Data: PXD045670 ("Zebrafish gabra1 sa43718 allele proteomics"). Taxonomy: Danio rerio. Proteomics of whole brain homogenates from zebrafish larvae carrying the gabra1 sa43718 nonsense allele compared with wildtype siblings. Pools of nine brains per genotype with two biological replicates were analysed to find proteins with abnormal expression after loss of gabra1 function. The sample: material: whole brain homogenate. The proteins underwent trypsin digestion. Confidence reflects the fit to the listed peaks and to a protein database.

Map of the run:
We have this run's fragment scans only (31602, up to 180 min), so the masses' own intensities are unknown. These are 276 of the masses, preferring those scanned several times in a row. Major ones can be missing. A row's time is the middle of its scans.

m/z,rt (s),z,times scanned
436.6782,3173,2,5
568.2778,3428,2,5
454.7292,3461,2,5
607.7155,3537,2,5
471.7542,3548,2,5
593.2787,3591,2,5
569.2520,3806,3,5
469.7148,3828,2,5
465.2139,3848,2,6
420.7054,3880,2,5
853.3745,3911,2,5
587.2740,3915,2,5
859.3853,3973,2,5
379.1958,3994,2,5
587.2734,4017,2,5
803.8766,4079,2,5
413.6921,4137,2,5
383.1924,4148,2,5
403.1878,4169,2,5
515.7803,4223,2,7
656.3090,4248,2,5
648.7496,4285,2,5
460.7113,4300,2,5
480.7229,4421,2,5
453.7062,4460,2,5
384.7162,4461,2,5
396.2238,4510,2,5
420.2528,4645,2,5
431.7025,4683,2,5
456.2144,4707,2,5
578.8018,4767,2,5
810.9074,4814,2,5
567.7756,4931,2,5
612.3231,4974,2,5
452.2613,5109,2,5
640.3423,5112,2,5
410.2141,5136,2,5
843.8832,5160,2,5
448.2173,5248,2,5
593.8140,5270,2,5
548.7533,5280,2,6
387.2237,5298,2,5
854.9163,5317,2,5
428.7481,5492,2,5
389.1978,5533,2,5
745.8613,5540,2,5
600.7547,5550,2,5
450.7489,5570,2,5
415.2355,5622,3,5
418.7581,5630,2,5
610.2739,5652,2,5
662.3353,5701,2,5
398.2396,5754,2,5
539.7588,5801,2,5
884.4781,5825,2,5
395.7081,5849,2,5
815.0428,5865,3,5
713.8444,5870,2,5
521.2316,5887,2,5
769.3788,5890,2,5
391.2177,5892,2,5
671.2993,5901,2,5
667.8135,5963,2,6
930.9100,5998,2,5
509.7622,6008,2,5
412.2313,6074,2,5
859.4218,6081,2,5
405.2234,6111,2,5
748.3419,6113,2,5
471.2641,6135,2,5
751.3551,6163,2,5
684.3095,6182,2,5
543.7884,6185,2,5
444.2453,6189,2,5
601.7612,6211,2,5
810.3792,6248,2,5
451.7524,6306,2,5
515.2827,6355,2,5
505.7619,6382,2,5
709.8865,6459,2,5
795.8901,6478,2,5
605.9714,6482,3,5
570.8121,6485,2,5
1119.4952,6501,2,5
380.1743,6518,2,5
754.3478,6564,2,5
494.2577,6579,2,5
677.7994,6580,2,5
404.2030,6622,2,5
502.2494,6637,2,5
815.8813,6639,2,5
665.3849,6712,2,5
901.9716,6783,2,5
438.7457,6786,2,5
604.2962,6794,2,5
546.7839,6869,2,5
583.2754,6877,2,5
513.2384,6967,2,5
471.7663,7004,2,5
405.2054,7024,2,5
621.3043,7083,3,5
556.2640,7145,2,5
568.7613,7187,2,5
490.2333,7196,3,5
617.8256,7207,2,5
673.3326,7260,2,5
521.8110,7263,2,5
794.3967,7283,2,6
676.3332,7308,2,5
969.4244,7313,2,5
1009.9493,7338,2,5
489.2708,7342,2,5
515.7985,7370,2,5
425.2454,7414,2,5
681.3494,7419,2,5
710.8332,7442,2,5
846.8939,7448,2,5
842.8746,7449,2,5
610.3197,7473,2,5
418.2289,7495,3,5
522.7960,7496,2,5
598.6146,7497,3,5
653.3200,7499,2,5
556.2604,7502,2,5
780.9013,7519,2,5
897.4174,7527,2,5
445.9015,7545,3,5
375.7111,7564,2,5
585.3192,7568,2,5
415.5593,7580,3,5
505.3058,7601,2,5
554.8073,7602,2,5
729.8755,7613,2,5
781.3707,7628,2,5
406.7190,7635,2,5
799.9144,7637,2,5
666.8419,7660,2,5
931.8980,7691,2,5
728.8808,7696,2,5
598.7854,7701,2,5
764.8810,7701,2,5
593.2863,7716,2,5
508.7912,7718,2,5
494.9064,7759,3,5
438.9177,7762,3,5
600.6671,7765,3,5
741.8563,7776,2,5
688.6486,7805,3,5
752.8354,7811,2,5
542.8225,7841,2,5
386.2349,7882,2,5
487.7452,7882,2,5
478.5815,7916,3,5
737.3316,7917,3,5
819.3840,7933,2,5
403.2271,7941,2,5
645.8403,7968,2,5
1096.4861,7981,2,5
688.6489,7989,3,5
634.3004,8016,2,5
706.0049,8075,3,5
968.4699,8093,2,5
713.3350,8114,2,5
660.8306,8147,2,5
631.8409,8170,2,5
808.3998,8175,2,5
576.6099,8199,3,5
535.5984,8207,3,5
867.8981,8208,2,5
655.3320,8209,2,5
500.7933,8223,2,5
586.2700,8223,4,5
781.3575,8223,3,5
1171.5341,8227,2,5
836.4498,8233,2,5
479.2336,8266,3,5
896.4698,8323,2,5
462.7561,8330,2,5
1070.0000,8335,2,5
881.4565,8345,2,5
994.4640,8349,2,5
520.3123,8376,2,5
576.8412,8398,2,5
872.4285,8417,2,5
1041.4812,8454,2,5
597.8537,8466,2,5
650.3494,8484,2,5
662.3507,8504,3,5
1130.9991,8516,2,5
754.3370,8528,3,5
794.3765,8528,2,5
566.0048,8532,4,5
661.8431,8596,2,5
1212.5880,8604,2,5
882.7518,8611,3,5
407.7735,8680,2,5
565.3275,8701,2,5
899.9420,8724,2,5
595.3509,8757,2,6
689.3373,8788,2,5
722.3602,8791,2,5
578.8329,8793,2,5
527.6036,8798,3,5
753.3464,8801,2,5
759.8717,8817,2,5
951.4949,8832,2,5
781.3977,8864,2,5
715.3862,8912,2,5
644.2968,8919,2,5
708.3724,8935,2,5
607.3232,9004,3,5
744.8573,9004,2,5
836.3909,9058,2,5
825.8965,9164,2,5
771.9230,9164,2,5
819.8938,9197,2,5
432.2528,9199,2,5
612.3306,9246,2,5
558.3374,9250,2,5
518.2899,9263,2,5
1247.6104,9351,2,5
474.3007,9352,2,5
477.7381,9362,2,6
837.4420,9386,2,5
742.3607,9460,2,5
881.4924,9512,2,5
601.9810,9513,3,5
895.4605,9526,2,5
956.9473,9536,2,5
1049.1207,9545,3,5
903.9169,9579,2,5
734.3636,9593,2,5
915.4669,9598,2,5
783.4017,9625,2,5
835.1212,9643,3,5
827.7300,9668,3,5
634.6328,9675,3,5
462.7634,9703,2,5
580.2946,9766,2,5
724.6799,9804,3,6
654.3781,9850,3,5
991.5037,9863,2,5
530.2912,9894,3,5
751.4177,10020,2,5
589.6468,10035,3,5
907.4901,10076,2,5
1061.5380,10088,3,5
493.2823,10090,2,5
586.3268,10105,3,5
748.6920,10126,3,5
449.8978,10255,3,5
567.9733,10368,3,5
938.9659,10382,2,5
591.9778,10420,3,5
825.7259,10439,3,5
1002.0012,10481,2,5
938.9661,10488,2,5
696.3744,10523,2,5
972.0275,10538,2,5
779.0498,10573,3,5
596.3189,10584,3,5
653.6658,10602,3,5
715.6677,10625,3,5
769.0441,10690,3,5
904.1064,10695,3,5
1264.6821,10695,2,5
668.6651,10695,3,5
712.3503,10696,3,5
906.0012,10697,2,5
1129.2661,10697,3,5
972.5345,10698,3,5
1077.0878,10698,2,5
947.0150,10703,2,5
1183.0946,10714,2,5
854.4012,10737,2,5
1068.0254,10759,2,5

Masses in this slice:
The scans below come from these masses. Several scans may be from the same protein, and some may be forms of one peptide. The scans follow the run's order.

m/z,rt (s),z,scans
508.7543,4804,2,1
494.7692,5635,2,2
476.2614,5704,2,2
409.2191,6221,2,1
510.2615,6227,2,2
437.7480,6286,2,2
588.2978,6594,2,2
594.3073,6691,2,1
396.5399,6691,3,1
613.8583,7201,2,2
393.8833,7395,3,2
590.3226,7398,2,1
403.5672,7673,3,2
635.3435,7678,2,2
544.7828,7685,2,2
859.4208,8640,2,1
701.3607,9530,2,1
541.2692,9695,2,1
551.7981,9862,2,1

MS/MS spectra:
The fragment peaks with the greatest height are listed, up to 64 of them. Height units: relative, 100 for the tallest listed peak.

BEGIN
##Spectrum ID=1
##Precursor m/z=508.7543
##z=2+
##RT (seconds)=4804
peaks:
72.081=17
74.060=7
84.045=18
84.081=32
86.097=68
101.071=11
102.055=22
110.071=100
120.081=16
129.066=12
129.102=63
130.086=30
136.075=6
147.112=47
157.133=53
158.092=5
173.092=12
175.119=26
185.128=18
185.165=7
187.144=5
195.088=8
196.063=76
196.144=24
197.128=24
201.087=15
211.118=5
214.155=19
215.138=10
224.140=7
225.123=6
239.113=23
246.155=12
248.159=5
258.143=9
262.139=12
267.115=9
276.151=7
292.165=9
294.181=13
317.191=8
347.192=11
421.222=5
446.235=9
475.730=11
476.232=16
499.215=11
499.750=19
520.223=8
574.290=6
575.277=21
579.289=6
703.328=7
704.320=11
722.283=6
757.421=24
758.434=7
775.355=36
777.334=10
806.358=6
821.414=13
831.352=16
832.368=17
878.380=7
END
Identified fragments: 175.119 y1, 246.155 y2, 317.191 y3, 446.235 y4, 575.277 y5, 704.320 y6, 775.355 y7, 158.092 y1-NH3, 224.140 b2-H2O, 225.123 b2-NH3, 101.071 a1, 214.155 a2, 499.750 parent-H2O++, 84.045 imm(E-H2O), 86.097 imm(L/I), 102.055 imm(E)
Assignment: QIAEEEAAR (0.99)

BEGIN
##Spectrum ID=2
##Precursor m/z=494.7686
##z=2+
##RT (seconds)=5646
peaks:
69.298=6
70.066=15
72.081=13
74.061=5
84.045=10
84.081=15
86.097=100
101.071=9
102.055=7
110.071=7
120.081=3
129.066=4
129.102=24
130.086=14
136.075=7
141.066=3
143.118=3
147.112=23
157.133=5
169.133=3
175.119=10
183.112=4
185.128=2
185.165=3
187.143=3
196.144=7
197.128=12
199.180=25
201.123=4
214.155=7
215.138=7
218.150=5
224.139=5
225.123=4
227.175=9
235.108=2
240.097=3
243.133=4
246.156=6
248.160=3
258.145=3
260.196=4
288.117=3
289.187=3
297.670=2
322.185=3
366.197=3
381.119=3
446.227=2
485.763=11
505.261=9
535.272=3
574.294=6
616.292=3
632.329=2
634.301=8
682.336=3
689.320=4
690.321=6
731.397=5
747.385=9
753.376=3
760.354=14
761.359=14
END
Identified fragments: 147.112 y1, 218.150 y2, 289.187 y3, 505.261 y5, 634.301 y6, 747.385 y7, 129.102 y1-H2O, 130.086 y1-NH3, 201.123 y2-NH3, 616.292 y6-H2O, 224.139 b2-H2O, 225.123 b2-NH3, 682.336 b6-H2O, 753.376 b7-H2O, 101.071 a1, 214.155 a2, 485.763 parent-H2O++, 199.180 internal LL-CO, 215.138 internal LE-CO, 227.175 internal LL, 243.133 internal LE, 288.117 internal SEA, 84.045 imm(E-H2O), 84.081 imm(K-NH3), 86.097 imm(L/I), 102.055 imm(E)
Assignment: QLLESEAAK (0.99)

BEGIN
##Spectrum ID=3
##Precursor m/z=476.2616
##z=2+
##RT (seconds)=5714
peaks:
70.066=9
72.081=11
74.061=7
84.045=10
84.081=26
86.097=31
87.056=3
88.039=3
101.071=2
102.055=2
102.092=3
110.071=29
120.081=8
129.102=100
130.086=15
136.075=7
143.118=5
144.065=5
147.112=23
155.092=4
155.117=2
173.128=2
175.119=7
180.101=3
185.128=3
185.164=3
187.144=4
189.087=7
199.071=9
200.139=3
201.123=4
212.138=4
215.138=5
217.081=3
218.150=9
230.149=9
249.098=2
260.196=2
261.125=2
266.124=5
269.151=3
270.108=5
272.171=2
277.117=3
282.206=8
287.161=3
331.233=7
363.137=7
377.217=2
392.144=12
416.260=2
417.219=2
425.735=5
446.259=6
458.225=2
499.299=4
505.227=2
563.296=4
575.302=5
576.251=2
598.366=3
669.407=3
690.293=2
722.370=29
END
Identified fragments: 147.112 y1, 218.150 y2, 331.233 y3, 446.259 y4, 575.302 y5, 722.370 y6, 425.735 y7++, 230.149 b2, 377.217 b3, 129.102 y1-H2O, 130.086 y1-NH3, 200.139 y2-H2O, 201.123 y2-NH3, 417.219 y7-NH3++, 212.138 b2-H2O, 74.061 a1, 392.144 internal FED, 505.227 internal FEDL, 84.045 imm(E-H2O), 84.081 imm(K-NH3), 86.097 imm(L/I), 88.039 imm(D), 102.055 imm(E), 120.081 imm(F)
Assignment: TKFEDLAK (0.99)

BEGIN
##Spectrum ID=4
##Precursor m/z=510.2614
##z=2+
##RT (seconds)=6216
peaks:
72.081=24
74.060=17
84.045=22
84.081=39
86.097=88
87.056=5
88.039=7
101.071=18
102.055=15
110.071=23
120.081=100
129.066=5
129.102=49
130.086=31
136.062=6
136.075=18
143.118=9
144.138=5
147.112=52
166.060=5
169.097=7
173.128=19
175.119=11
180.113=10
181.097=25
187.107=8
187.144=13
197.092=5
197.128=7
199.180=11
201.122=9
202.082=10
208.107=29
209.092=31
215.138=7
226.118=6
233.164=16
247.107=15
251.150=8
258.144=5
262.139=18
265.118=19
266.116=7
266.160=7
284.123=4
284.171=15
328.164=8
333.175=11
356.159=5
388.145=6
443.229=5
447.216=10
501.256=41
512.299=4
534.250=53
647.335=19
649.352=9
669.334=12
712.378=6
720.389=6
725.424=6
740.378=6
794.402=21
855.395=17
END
Identified fragments: 147.112 y1, 262.139 y2, 333.175 y3, 447.216 y4, 534.250 y5, 647.335 y6, 794.402 y7, 226.118 b2, 129.102 y1-H2O, 130.086 y1-NH3, 208.107 b2-H2O, 209.092 b2-NH3, 356.159 b3-NH3, 669.334 b6-H2O, 855.395 b8-H2O, 101.071 a1, 501.256 parent-H2O++, 173.128 internal LS-CO, 201.122 internal LS, 202.082 internal SN, 388.145 internal SNAD, 84.045 imm(Q-NH3), 84.081 imm(K-NH3), 86.097 imm(L/I), 87.056 imm(N), 88.039 imm(D), 120.081 imm(F)
Assignment: QPFLSNADK (0.99)

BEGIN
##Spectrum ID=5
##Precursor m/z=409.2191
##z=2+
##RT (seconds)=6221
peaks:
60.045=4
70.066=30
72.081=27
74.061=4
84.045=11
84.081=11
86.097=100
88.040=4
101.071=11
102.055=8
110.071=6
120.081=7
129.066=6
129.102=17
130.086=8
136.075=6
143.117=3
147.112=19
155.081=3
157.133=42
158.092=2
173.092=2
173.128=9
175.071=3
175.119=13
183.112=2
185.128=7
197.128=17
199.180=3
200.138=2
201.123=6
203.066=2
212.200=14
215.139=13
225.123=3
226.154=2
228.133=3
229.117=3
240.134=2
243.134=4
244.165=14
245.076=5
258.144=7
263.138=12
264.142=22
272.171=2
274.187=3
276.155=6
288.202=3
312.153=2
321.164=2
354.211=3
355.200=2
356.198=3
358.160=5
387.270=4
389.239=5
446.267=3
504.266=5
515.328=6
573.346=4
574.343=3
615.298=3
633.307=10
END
Identified fragments: 147.112 y1, 276.155 y2, 389.239 y3, 504.266 y4, 633.307 y5, 185.128 b2, 129.102 y1-H2O, 130.086 y1-NH3, 258.144 y2-H2O, 615.298 y5-H2O, 157.133 a2, 358.160 internal LED, 84.045 imm(E-H2O), 84.081 imm(K-NH3), 86.097 imm(L/I), 88.040 imm(D), 102.055 imm(E)
Assignment: ALEDLEK (0.99)

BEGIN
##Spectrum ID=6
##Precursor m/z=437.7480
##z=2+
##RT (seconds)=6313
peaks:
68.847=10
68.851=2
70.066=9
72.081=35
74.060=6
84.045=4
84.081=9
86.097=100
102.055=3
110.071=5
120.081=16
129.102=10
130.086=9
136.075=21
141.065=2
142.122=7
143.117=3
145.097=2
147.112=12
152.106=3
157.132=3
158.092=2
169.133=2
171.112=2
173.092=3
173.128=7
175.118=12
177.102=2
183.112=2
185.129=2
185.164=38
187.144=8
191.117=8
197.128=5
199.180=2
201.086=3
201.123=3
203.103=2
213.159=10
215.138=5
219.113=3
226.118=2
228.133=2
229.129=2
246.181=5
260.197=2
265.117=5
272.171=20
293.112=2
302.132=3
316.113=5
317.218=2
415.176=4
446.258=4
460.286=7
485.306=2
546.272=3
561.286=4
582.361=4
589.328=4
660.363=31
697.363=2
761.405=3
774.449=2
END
Identified fragments: 147.112 y1, 246.181 y2, 317.218 y3, 446.258 y4, 561.286 y5, 660.363 y6, 761.405 y7, 215.138 b2, 129.102 y1-H2O, 130.086 y1-NH3, 197.128 b2-H2O, 187.144 a2, 143.117 internal AV-CO, 171.112 internal AV, 173.092 internal EA-CO, 173.128 internal TV-CO, 183.112 internal TV-H2O, 201.086 internal EA, 201.123 internal TV, 316.113 internal DEA, 72.081 imm(V), 74.060 imm(T), 84.045 imm(E-H2O), 84.081 imm(K-NH3), 86.097 imm(L/I), 102.055 imm(E)
Assignment: LTVDEAVK (0.99)

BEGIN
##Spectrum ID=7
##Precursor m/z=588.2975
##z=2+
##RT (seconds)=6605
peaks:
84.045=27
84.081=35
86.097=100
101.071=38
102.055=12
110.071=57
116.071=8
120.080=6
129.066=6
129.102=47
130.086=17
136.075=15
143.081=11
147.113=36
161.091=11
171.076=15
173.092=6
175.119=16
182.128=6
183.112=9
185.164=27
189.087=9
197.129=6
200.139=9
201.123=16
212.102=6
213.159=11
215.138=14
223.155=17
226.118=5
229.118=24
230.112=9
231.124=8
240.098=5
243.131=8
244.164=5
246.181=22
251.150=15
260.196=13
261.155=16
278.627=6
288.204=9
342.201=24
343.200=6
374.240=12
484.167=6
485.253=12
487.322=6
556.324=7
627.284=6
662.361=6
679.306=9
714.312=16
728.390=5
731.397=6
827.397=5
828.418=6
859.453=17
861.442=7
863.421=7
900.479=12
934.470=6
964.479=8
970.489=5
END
Identified fragments: 147.113 y1, 261.155 y2, 374.240 y3, 487.322 y4, 731.397 y6, 859.453 y8, 189.087 b2, 129.102 y1-H2O, 130.086 y1-NH3, 970.489 y9-NH3, 485.253 y9-H2O++, 171.076 b2-H2O, 161.091 a2, 342.201 internal DIL, 84.045 imm(E-H2O), 84.081 imm(K-NH3), 86.097 imm(L/I), 101.071 imm(Q), 102.055 imm(E)
Assignment: STQGAEDILNK (0.99)

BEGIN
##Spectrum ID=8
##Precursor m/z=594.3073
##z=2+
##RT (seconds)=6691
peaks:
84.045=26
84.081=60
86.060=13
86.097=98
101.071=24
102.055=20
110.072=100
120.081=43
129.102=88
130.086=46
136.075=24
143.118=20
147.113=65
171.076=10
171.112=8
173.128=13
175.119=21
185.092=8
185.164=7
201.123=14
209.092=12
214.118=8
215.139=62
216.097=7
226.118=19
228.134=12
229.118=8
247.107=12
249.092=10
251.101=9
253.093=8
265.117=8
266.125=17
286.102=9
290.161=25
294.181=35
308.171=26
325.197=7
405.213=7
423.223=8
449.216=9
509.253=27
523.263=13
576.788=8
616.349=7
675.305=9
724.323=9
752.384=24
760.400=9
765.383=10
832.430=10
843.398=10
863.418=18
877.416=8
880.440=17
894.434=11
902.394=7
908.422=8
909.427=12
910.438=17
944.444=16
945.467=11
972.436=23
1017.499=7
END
Identified fragments: 147.113 y1, 294.181 y2, 423.223 y3, 752.384 y6, 880.440 y7, 1017.499 y8, 509.253 y8++, 171.112 b2, 308.171 b3, 523.263 b5, 765.383 b7, 894.434 b8, 129.102 y1-H2O, 130.086 y1-NH3, 405.213 y3-H2O, 863.418 y7-NH3, 290.161 b3-H2O, 143.118 a2, 173.128 internal SI-CO, 201.123 internal SI, 216.097 internal QS, 266.125 internal HQ, 84.045 imm(E-H2O), 84.081 imm(K-NH3), 86.097 imm(L/I), 101.071 imm(Q), 102.055 imm(E), 110.072 imm(H), 120.081 imm(F)
Assignment: GLHQSIEEFK (0.99)

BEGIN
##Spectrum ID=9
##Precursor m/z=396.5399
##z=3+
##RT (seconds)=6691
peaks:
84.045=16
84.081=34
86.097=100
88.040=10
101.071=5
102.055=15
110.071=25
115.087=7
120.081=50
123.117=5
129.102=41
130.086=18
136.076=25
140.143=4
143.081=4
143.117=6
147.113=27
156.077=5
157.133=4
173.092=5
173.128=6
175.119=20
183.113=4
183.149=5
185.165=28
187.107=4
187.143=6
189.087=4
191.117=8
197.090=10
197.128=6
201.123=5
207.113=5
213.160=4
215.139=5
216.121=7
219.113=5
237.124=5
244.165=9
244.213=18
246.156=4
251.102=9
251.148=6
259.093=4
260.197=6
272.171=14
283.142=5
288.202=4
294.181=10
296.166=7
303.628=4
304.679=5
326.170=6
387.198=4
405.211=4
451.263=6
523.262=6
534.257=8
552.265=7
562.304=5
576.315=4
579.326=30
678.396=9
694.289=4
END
Same neutral mass as scan 8, at another charge and at about the same time. Recurring here: that scan's b5, y1 and y2.
Identified fragments: 147.113 y1, 294.181 y2, 552.265 y4, 523.262 b5, 129.102 y1-H2O, 130.086 y1-NH3, 405.211 y3-H2O, 534.257 y4-H2O, 143.117 a2, 84.045 imm(E-H2O), 84.081 imm(K-NH3), 86.097 imm(L/I), 101.071 imm(Q), 102.055 imm(E), 110.071 imm(H), 120.081 imm(F)
Assignment: GLHQSIEEFK (0.90)

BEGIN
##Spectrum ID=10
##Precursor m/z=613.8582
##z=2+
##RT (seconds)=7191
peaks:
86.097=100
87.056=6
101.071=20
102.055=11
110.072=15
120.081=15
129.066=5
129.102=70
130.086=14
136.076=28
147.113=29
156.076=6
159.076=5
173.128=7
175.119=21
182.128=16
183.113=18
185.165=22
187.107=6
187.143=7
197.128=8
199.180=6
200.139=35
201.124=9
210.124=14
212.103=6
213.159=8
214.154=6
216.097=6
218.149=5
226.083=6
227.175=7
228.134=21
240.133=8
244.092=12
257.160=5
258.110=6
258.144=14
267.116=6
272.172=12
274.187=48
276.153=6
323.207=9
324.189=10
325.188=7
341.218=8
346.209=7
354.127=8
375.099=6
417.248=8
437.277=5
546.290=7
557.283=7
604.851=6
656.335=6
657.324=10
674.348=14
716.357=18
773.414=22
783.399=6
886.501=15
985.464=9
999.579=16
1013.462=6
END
Identified fragments: 147.113 y1, 346.209 y3, 417.248 y4, 546.290 y5, 674.348 y6, 773.414 y7, 886.501 y8, 999.579 y9, 228.134 b2, 341.218 b3, 129.102 y1-H2O, 130.086 y1-NH3, 257.160 y2-H2O, 258.144 y2-NH3, 656.335 y6-H2O, 657.324 y6-NH3, 210.124 b2-H2O, 323.207 b3-H2O, 324.189 b3-NH3, 437.277 b4-NH3, 101.071 a1, 200.139 a2, 604.851 parent-H2O++, 185.165 internal VI-CO, 199.180 internal IL-CO, 213.159 internal VI, 227.175 internal IL, 258.110 internal QE, 86.097 imm(L/I), 102.055 imm(E)
Assignment: QVILVQEAAQK (0.99)

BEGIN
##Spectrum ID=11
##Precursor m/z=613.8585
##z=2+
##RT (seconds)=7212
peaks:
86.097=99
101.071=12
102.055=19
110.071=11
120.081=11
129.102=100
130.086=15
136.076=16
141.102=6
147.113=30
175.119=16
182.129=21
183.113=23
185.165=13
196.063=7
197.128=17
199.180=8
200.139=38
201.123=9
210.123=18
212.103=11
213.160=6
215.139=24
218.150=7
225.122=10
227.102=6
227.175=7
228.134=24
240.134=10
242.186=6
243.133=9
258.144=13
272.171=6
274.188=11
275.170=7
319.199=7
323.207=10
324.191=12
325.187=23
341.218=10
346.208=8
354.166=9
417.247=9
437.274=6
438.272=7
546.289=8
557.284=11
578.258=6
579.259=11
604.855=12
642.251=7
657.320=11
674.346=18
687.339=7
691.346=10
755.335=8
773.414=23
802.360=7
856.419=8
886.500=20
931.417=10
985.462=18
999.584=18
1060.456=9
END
The same precursor as scan 10 and at about the same time. Shared peaks include scan 10's y1, y3, y4, y5, y6, y7, y8 and y9.
Identified fragments: 147.113 y1, 275.170 y2, 346.208 y3, 417.247 y4, 546.289 y5, 674.346 y6, 773.414 y7, 886.500 y8, 999.584 y9, 228.134 b2, 341.218 b3, 129.102 y1-H2O, 130.086 y1-NH3, 258.144 y2-NH3, 657.320 y6-NH3, 210.123 b2-H2O, 323.207 b3-H2O, 324.191 b3-NH3, 437.274 b4-NH3, 101.071 a1, 200.139 a2, 604.855 parent-H2O++, 185.165 internal VI-CO, 199.180 internal IL-CO, 213.160 internal VI, 227.175 internal IL, 86.097 imm(L/I), 102.055 imm(E)
Assignment: QVILVQEAAQK (0.99)

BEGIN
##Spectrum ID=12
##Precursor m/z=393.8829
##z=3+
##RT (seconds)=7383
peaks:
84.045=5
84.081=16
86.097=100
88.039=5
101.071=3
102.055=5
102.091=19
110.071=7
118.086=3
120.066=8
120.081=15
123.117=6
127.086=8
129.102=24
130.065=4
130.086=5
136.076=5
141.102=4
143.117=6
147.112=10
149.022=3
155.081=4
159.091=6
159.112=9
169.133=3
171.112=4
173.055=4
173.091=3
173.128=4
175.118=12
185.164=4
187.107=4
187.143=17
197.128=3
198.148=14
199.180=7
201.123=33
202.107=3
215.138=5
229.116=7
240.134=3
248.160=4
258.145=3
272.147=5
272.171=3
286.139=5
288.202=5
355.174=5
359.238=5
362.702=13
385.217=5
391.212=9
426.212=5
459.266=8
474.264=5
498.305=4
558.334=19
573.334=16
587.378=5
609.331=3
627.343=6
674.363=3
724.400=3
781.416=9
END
Identified fragments: 147.112 y1, 248.160 y2, 385.217 y3, 498.305 y4, 627.343 y5, 724.400 y6, 362.702 y6++, 781.416 y7, 391.212 y7++, 173.055 b2, 286.139 b3, 129.102 y1-H2O, 130.086 y1-NH3, 609.331 y5-H2O, 88.039 a1, 258.145 a3, 84.045 imm(E-H2O), 84.081 imm(K-NH3), 86.097 imm(L/I), 102.055 imm(E), 110.071 imm(H)
Assignment: DGLIGPELHTK (0.99)

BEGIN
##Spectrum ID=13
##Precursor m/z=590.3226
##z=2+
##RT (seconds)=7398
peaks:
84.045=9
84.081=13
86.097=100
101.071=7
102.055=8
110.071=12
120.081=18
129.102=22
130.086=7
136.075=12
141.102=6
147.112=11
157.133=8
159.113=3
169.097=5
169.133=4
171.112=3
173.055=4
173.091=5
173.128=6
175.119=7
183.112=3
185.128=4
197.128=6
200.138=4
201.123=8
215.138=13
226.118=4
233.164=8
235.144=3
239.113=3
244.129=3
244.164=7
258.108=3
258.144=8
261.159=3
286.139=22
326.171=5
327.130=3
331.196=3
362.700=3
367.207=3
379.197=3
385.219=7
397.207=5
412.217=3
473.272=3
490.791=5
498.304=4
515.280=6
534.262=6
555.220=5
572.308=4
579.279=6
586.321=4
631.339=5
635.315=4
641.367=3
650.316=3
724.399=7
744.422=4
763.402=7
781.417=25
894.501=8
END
Same neutral mass as scan 12, in a different charge state and at about the same time. The peaks in common include that scan's b2, b3, y1, y3, y4, y6, y6++ and y7.
Identified fragments: 147.112 y1, 385.219 y3, 498.304 y4, 724.399 y6, 362.700 y6++, 781.417 y7, 894.501 y8, 173.055 b2, 286.139 b3, 129.102 y1-H2O, 130.086 y1-NH3, 367.207 y3-H2O, 763.402 y7-H2O, 258.144 a3, 171.112 internal GL, 239.113 internal HT, 397.207 internal IGPE, 84.045 imm(E-H2O), 84.081 imm(K-NH3), 86.097 imm(L/I), 102.055 imm(E), 110.071 imm(H)
Assignment: DGLIGPELHTK (0.99)

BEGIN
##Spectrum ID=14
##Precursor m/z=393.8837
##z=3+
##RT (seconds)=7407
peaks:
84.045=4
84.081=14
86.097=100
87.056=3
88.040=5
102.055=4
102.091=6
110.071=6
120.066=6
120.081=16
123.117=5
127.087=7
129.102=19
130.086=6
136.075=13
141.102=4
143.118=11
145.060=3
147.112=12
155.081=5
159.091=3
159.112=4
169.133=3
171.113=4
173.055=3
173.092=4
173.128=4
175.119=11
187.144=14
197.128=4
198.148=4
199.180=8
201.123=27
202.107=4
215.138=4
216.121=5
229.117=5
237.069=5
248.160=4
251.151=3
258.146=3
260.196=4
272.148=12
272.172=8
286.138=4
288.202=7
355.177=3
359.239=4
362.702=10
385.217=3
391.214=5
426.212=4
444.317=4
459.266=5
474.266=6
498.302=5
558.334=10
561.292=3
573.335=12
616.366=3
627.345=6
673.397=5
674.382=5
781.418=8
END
Same neutral mass as scan 13, at another charge and at about the same time. Recurring here: scan 13's b2, b3, y1, y3, y4, y6++ and y7.
Identified fragments: 147.112 y1, 248.160 y2, 385.217 y3, 498.302 y4, 627.345 y5, 362.702 y6++, 781.418 y7, 391.214 y7++, 173.055 b2, 286.138 b3, 129.102 y1-H2O, 130.086 y1-NH3, 88.040 a1, 145.060 a2, 258.146 a3, 84.045 imm(E-H2O), 84.081 imm(K-NH3), 86.097 imm(L/I), 102.055 imm(E), 110.071 imm(H)
Assignment: DGLIGPELHTK (0.99)

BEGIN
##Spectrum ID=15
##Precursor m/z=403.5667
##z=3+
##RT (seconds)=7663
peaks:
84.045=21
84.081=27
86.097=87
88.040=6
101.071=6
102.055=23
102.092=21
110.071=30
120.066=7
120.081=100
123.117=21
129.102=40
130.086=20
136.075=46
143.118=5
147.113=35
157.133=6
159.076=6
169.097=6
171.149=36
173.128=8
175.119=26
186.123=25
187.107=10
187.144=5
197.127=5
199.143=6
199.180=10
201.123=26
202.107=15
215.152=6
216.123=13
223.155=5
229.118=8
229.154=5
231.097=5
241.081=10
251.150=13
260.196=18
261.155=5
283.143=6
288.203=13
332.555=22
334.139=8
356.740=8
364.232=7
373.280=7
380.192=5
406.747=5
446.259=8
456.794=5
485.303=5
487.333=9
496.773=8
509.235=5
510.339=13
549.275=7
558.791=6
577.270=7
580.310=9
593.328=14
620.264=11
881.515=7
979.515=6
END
Identified fragments: 147.113 y1, 260.196 y2, 373.280 y3, 187.144 y3++, 510.339 y4, 881.515 y7, 199.143 b2, 129.102 y1-H2O, 130.086 y1-NH3, 496.773 y8-H2O++, 171.149 a2, 364.232 internal IHI, 380.192 internal EIH, 509.235 internal EEIH, 84.045 imm(E-H2O), 84.081 imm(K-NH3), 86.097 imm(L/I), 102.055 imm(E), 110.071 imm(H)
Assignment: VVEEEIHILK (0.99)

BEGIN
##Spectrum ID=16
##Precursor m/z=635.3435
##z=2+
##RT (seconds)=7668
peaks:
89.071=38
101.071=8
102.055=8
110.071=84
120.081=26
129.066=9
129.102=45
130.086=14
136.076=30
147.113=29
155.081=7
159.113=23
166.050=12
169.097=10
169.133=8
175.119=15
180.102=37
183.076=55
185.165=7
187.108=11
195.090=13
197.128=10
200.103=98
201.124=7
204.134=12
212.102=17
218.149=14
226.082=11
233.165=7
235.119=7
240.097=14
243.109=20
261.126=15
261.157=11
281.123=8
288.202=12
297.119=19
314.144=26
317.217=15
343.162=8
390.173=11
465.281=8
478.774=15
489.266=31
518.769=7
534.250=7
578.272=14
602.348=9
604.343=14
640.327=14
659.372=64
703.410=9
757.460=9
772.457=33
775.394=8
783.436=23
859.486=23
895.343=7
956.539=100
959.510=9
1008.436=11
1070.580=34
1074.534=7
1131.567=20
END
Identified fragments: 147.113 y1, 218.149 y2, 317.217 y3, 489.266 y5, 602.348 y6, 659.372 y7, 772.457 y8, 859.486 y9, 956.539 y10, 478.774 y10++, 1070.580 y11, 200.103 b2, 314.144 b3, 129.102 y1-H2O, 130.086 y1-NH3, 201.124 y2-NH3, 183.076 b2-NH3, 297.119 b3-NH3, 212.102 internal NP, 243.109 internal QN, 343.162 internal GIGD, 101.071 imm(Q)
Assignment: AQNPSLGIGDVAK (0.99)

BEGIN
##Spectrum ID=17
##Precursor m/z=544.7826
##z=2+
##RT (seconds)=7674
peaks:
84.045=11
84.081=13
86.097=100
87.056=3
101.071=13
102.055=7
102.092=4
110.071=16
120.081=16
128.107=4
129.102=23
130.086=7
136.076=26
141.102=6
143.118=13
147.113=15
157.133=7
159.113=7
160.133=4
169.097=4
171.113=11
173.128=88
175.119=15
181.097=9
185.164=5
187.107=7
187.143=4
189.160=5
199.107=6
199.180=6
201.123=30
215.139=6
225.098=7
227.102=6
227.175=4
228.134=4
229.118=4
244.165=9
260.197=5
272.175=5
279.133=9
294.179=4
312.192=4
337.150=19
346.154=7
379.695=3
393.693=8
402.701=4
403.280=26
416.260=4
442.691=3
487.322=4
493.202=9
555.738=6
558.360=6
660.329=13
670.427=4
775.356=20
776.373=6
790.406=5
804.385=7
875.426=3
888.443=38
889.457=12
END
Identified fragments: 175.119 y1, 416.260 y3, 660.329 y5, 775.356 y6, 888.443 y7, 201.123 b2, 173.128 a2, 229.118 internal LD, 84.045 imm(E-H2O), 86.097 imm(L/I), 101.071 imm(Q), 102.055 imm(E)
Assignment: TVLDDELQR (0.99)

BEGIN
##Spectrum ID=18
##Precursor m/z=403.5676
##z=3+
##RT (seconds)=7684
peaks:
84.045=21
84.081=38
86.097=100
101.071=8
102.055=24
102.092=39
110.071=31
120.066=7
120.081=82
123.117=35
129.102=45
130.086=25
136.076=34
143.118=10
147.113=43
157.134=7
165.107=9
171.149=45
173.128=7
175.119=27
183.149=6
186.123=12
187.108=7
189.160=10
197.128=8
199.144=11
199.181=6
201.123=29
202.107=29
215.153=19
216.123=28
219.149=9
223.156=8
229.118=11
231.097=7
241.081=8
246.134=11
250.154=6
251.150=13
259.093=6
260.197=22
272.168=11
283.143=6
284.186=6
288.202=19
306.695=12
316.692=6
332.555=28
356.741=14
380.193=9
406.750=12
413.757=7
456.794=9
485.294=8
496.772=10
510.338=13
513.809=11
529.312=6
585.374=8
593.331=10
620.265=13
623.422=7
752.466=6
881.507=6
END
The same precursor as scan 15 and at about the same time. The peaks in common include scan 15's b2, y1, y2, y4 and y7.
Identified fragments: 147.113 y1, 260.197 y2, 510.338 y4, 623.422 y5, 752.466 y6, 881.507 y7, 199.144 b2, 129.102 y1-H2O, 130.086 y1-NH3, 496.772 y8-H2O++, 171.149 a2, 380.193 internal EIH, 84.045 imm(E-H2O), 84.081 imm(K-NH3), 86.097 imm(L/I), 102.055 imm(E), 110.071 imm(H)
Assignment: VVEEEIHILK (0.99)

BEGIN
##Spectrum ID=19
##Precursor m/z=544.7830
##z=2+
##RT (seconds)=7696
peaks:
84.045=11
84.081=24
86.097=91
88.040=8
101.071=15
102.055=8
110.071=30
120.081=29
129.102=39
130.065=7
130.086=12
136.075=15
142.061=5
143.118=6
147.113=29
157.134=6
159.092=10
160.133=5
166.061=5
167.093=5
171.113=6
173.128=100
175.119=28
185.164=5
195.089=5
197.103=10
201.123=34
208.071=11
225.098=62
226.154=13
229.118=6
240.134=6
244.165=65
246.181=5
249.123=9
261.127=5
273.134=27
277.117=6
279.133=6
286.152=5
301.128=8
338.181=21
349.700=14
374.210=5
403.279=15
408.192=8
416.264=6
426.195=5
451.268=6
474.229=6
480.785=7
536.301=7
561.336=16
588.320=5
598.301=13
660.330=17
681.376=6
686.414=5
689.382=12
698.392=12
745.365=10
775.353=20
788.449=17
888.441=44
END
Same precursor as scan 17 and at about the same time. Shared peaks include scan 17's b2, y1, y3, y5, y6 and y7.
Identified fragments: 175.119 y1, 416.264 y3, 660.330 y5, 775.353 y6, 888.441 y7, 201.123 b2, 286.152 y2-NH3, 173.128 a2, 84.045 imm(E-H2O), 86.097 imm(L/I), 88.040 imm(D), 101.071 imm(Q), 102.055 imm(E)
Assignment: TVLDDELQR (0.98)

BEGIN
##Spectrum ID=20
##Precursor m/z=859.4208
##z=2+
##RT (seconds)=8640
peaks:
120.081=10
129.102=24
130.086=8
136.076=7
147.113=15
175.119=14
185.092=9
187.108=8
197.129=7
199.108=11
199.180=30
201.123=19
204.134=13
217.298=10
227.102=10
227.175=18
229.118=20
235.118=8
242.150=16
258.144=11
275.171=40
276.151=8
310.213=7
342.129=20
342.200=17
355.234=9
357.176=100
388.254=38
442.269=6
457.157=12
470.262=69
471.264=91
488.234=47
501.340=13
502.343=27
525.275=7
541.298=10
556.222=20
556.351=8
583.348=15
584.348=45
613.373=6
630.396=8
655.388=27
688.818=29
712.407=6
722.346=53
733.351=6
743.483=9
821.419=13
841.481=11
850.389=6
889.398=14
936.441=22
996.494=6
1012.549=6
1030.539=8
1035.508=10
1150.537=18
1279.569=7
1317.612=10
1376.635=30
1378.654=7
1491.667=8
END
Identified fragments: 147.113 y1, 276.151 y2, 488.234 y4, 722.346 y6, 821.419 y7, 936.441 y8, 1035.508 y9, 1150.537 y10, 1279.569 y11, 1376.635 y12, 688.818 y12++, 1491.667 y13, 227.175 b2, 342.200 b3, 996.494 b9, 129.102 y1-H2O, 130.086 y1-NH3, 258.144 y2-H2O, 199.180 a2, 342.129 internal DPE, 457.157 internal DPED, 556.222 internal PEDVD
Assignment: LLDPEDVDVPHPDEK (0.99)

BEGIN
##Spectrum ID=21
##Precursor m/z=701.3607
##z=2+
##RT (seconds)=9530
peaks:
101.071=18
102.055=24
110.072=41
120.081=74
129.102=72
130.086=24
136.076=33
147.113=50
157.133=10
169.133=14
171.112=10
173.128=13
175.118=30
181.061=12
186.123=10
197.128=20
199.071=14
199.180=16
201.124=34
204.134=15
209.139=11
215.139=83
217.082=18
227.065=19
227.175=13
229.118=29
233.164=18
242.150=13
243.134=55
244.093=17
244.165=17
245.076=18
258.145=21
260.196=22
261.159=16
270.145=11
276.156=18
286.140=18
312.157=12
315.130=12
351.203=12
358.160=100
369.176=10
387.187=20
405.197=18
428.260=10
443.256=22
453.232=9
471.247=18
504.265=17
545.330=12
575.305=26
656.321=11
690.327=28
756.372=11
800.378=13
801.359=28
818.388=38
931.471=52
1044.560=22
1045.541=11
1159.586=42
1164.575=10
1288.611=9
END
Identified fragments: 147.113 y1, 276.156 y2, 405.197 y3, 504.265 y4, 575.305 y5, 690.327 y6, 818.388 y7, 931.471 y8, 1044.560 y9, 1159.586 y10, 1288.611 y11, 243.134 b2, 358.160 b3, 471.247 b4, 129.102 y1-H2O, 130.086 y1-NH3, 258.145 y2-H2O, 387.187 y3-H2O, 800.378 y7-H2O, 801.359 y7-NH3, 453.232 b4-H2O, 215.139 a2, 171.112 internal AV, 199.180 internal LL-CO, 201.124 internal DL-CO, 217.082 internal ED-CO, 227.065 internal ED-H2O, 227.175 internal LL, 229.118 internal DL, 242.150 internal LQ, 244.093 internal QD, 245.076 internal ED, 286.140 internal DAV, 315.130 internal QDA, 101.071 imm(Q), 102.055 imm(E)
Assignment: LEDLLQDAVEEK (0.99)

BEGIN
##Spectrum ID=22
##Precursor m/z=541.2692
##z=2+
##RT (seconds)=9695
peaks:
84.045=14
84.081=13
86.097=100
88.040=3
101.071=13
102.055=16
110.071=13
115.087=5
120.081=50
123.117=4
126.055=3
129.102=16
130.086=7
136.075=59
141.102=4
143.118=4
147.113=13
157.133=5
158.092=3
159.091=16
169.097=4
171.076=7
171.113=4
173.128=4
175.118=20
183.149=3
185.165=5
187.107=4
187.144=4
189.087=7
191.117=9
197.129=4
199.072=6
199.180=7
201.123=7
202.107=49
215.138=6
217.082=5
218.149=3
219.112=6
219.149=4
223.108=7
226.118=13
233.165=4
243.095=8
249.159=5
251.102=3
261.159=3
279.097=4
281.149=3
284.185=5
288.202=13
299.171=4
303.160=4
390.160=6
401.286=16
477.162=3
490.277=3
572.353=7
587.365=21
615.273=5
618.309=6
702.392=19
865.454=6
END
Identified fragments: 175.118 y1, 288.202 y2, 401.286 y3, 587.365 y4, 702.392 y5, 865.454 y6, 217.082 b2, 158.092 y1-NH3, 199.072 b2-H2O, 477.162 b4-H2O, 102.055 a1, 189.087 a2, 223.108 internal SY-CO, 251.102 internal SY, 279.097 internal YD, 84.045 imm(E-H2O), 86.097 imm(L/I), 88.040 imm(D), 136.075 imm(Y), 159.091 imm(W)
Assignment: ESYDWLIR (0.99)

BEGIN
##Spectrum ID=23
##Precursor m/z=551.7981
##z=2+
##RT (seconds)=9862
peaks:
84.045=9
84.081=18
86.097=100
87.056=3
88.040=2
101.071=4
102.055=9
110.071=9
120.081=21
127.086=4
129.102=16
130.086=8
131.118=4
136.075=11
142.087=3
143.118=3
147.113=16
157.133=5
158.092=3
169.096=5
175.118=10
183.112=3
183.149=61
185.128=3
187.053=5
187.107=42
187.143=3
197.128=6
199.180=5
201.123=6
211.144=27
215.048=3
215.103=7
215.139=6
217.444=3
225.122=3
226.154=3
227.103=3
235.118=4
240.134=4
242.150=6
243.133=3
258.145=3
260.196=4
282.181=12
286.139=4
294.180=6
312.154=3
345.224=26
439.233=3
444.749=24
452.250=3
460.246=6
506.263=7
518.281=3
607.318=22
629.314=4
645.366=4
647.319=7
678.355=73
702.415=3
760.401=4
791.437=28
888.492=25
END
Identified fragments: 175.118 y1, 345.224 y3, 460.246 y4, 607.318 y5, 678.355 y6, 791.437 y7, 888.492 y8, 444.749 y8++, 215.103 b2, 312.154 b3, 158.092 y1-NH3, 88.040 a1, 187.107 a2, 157.133 internal LA-CO, 183.149 internal PL-CO, 185.128 internal LA, 197.128 internal VP, 211.144 internal PL, 282.181 internal PLA, 286.139 internal DGI, 86.097 imm(L/I), 120.081 imm(F)
Assignment: DVPLAFDGIR (0.99)

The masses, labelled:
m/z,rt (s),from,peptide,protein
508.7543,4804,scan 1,QIAEEEAAR,pleca
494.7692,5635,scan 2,QLLESEAAK,pleca
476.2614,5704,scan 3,TKFEDLAK,hmgb3b
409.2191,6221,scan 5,ALEDLEK,pleca
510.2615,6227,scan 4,QPFLSNADK,hmgb3b
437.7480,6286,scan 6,LTVDEAVK,pleca
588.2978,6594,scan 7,STQGAEDILNK,pleca
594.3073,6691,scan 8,GLHQSIEEFK,pleca
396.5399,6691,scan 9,GLHQSIEEFK,pleca
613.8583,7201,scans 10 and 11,QVILVQEAAQK,pleca
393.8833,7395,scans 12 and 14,DGLIGPELHTK,pleca
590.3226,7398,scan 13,DGLIGPELHTK,pleca
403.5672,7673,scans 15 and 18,VVEEEIHILK,pleca
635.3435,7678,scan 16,AQNPSLGIGDVAK,hmgb3b
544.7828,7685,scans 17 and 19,TVLDDELQR,pleca
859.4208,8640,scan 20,LLDPEDVDVPHPDEK,pleca
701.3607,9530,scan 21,LEDLLQDAVEEK,pleca
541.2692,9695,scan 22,ESYDWLIR,pleca
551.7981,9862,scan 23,DVPLAFDGIR,pleca

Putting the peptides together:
- Scans 1, 2, 5, 6, 7, 8, 9, 10, 11, 12, 13, 14, 15, 17, 18, 19, 20, 21, 22 and 23: 14 peptides of Plectin (pleca, A0A8M9P1W1). These scans cover residues 426-440, 762-771, 962-973, 1310-1320, 1427-1434, 1747-1753, 1940-1948, 1997-2005, 2028-2036, 2132-2141, 2245-2255, 2851-2860, 2965-2975 and 3284-3291 of its 4778 residues.
- Scans 3, 4 and 16: 3 peptides of High mobility group protein B3b (hmgb3b, Q567G0). These scans cover residues 58-65, 114-126 and 141-149 of its 198 residues.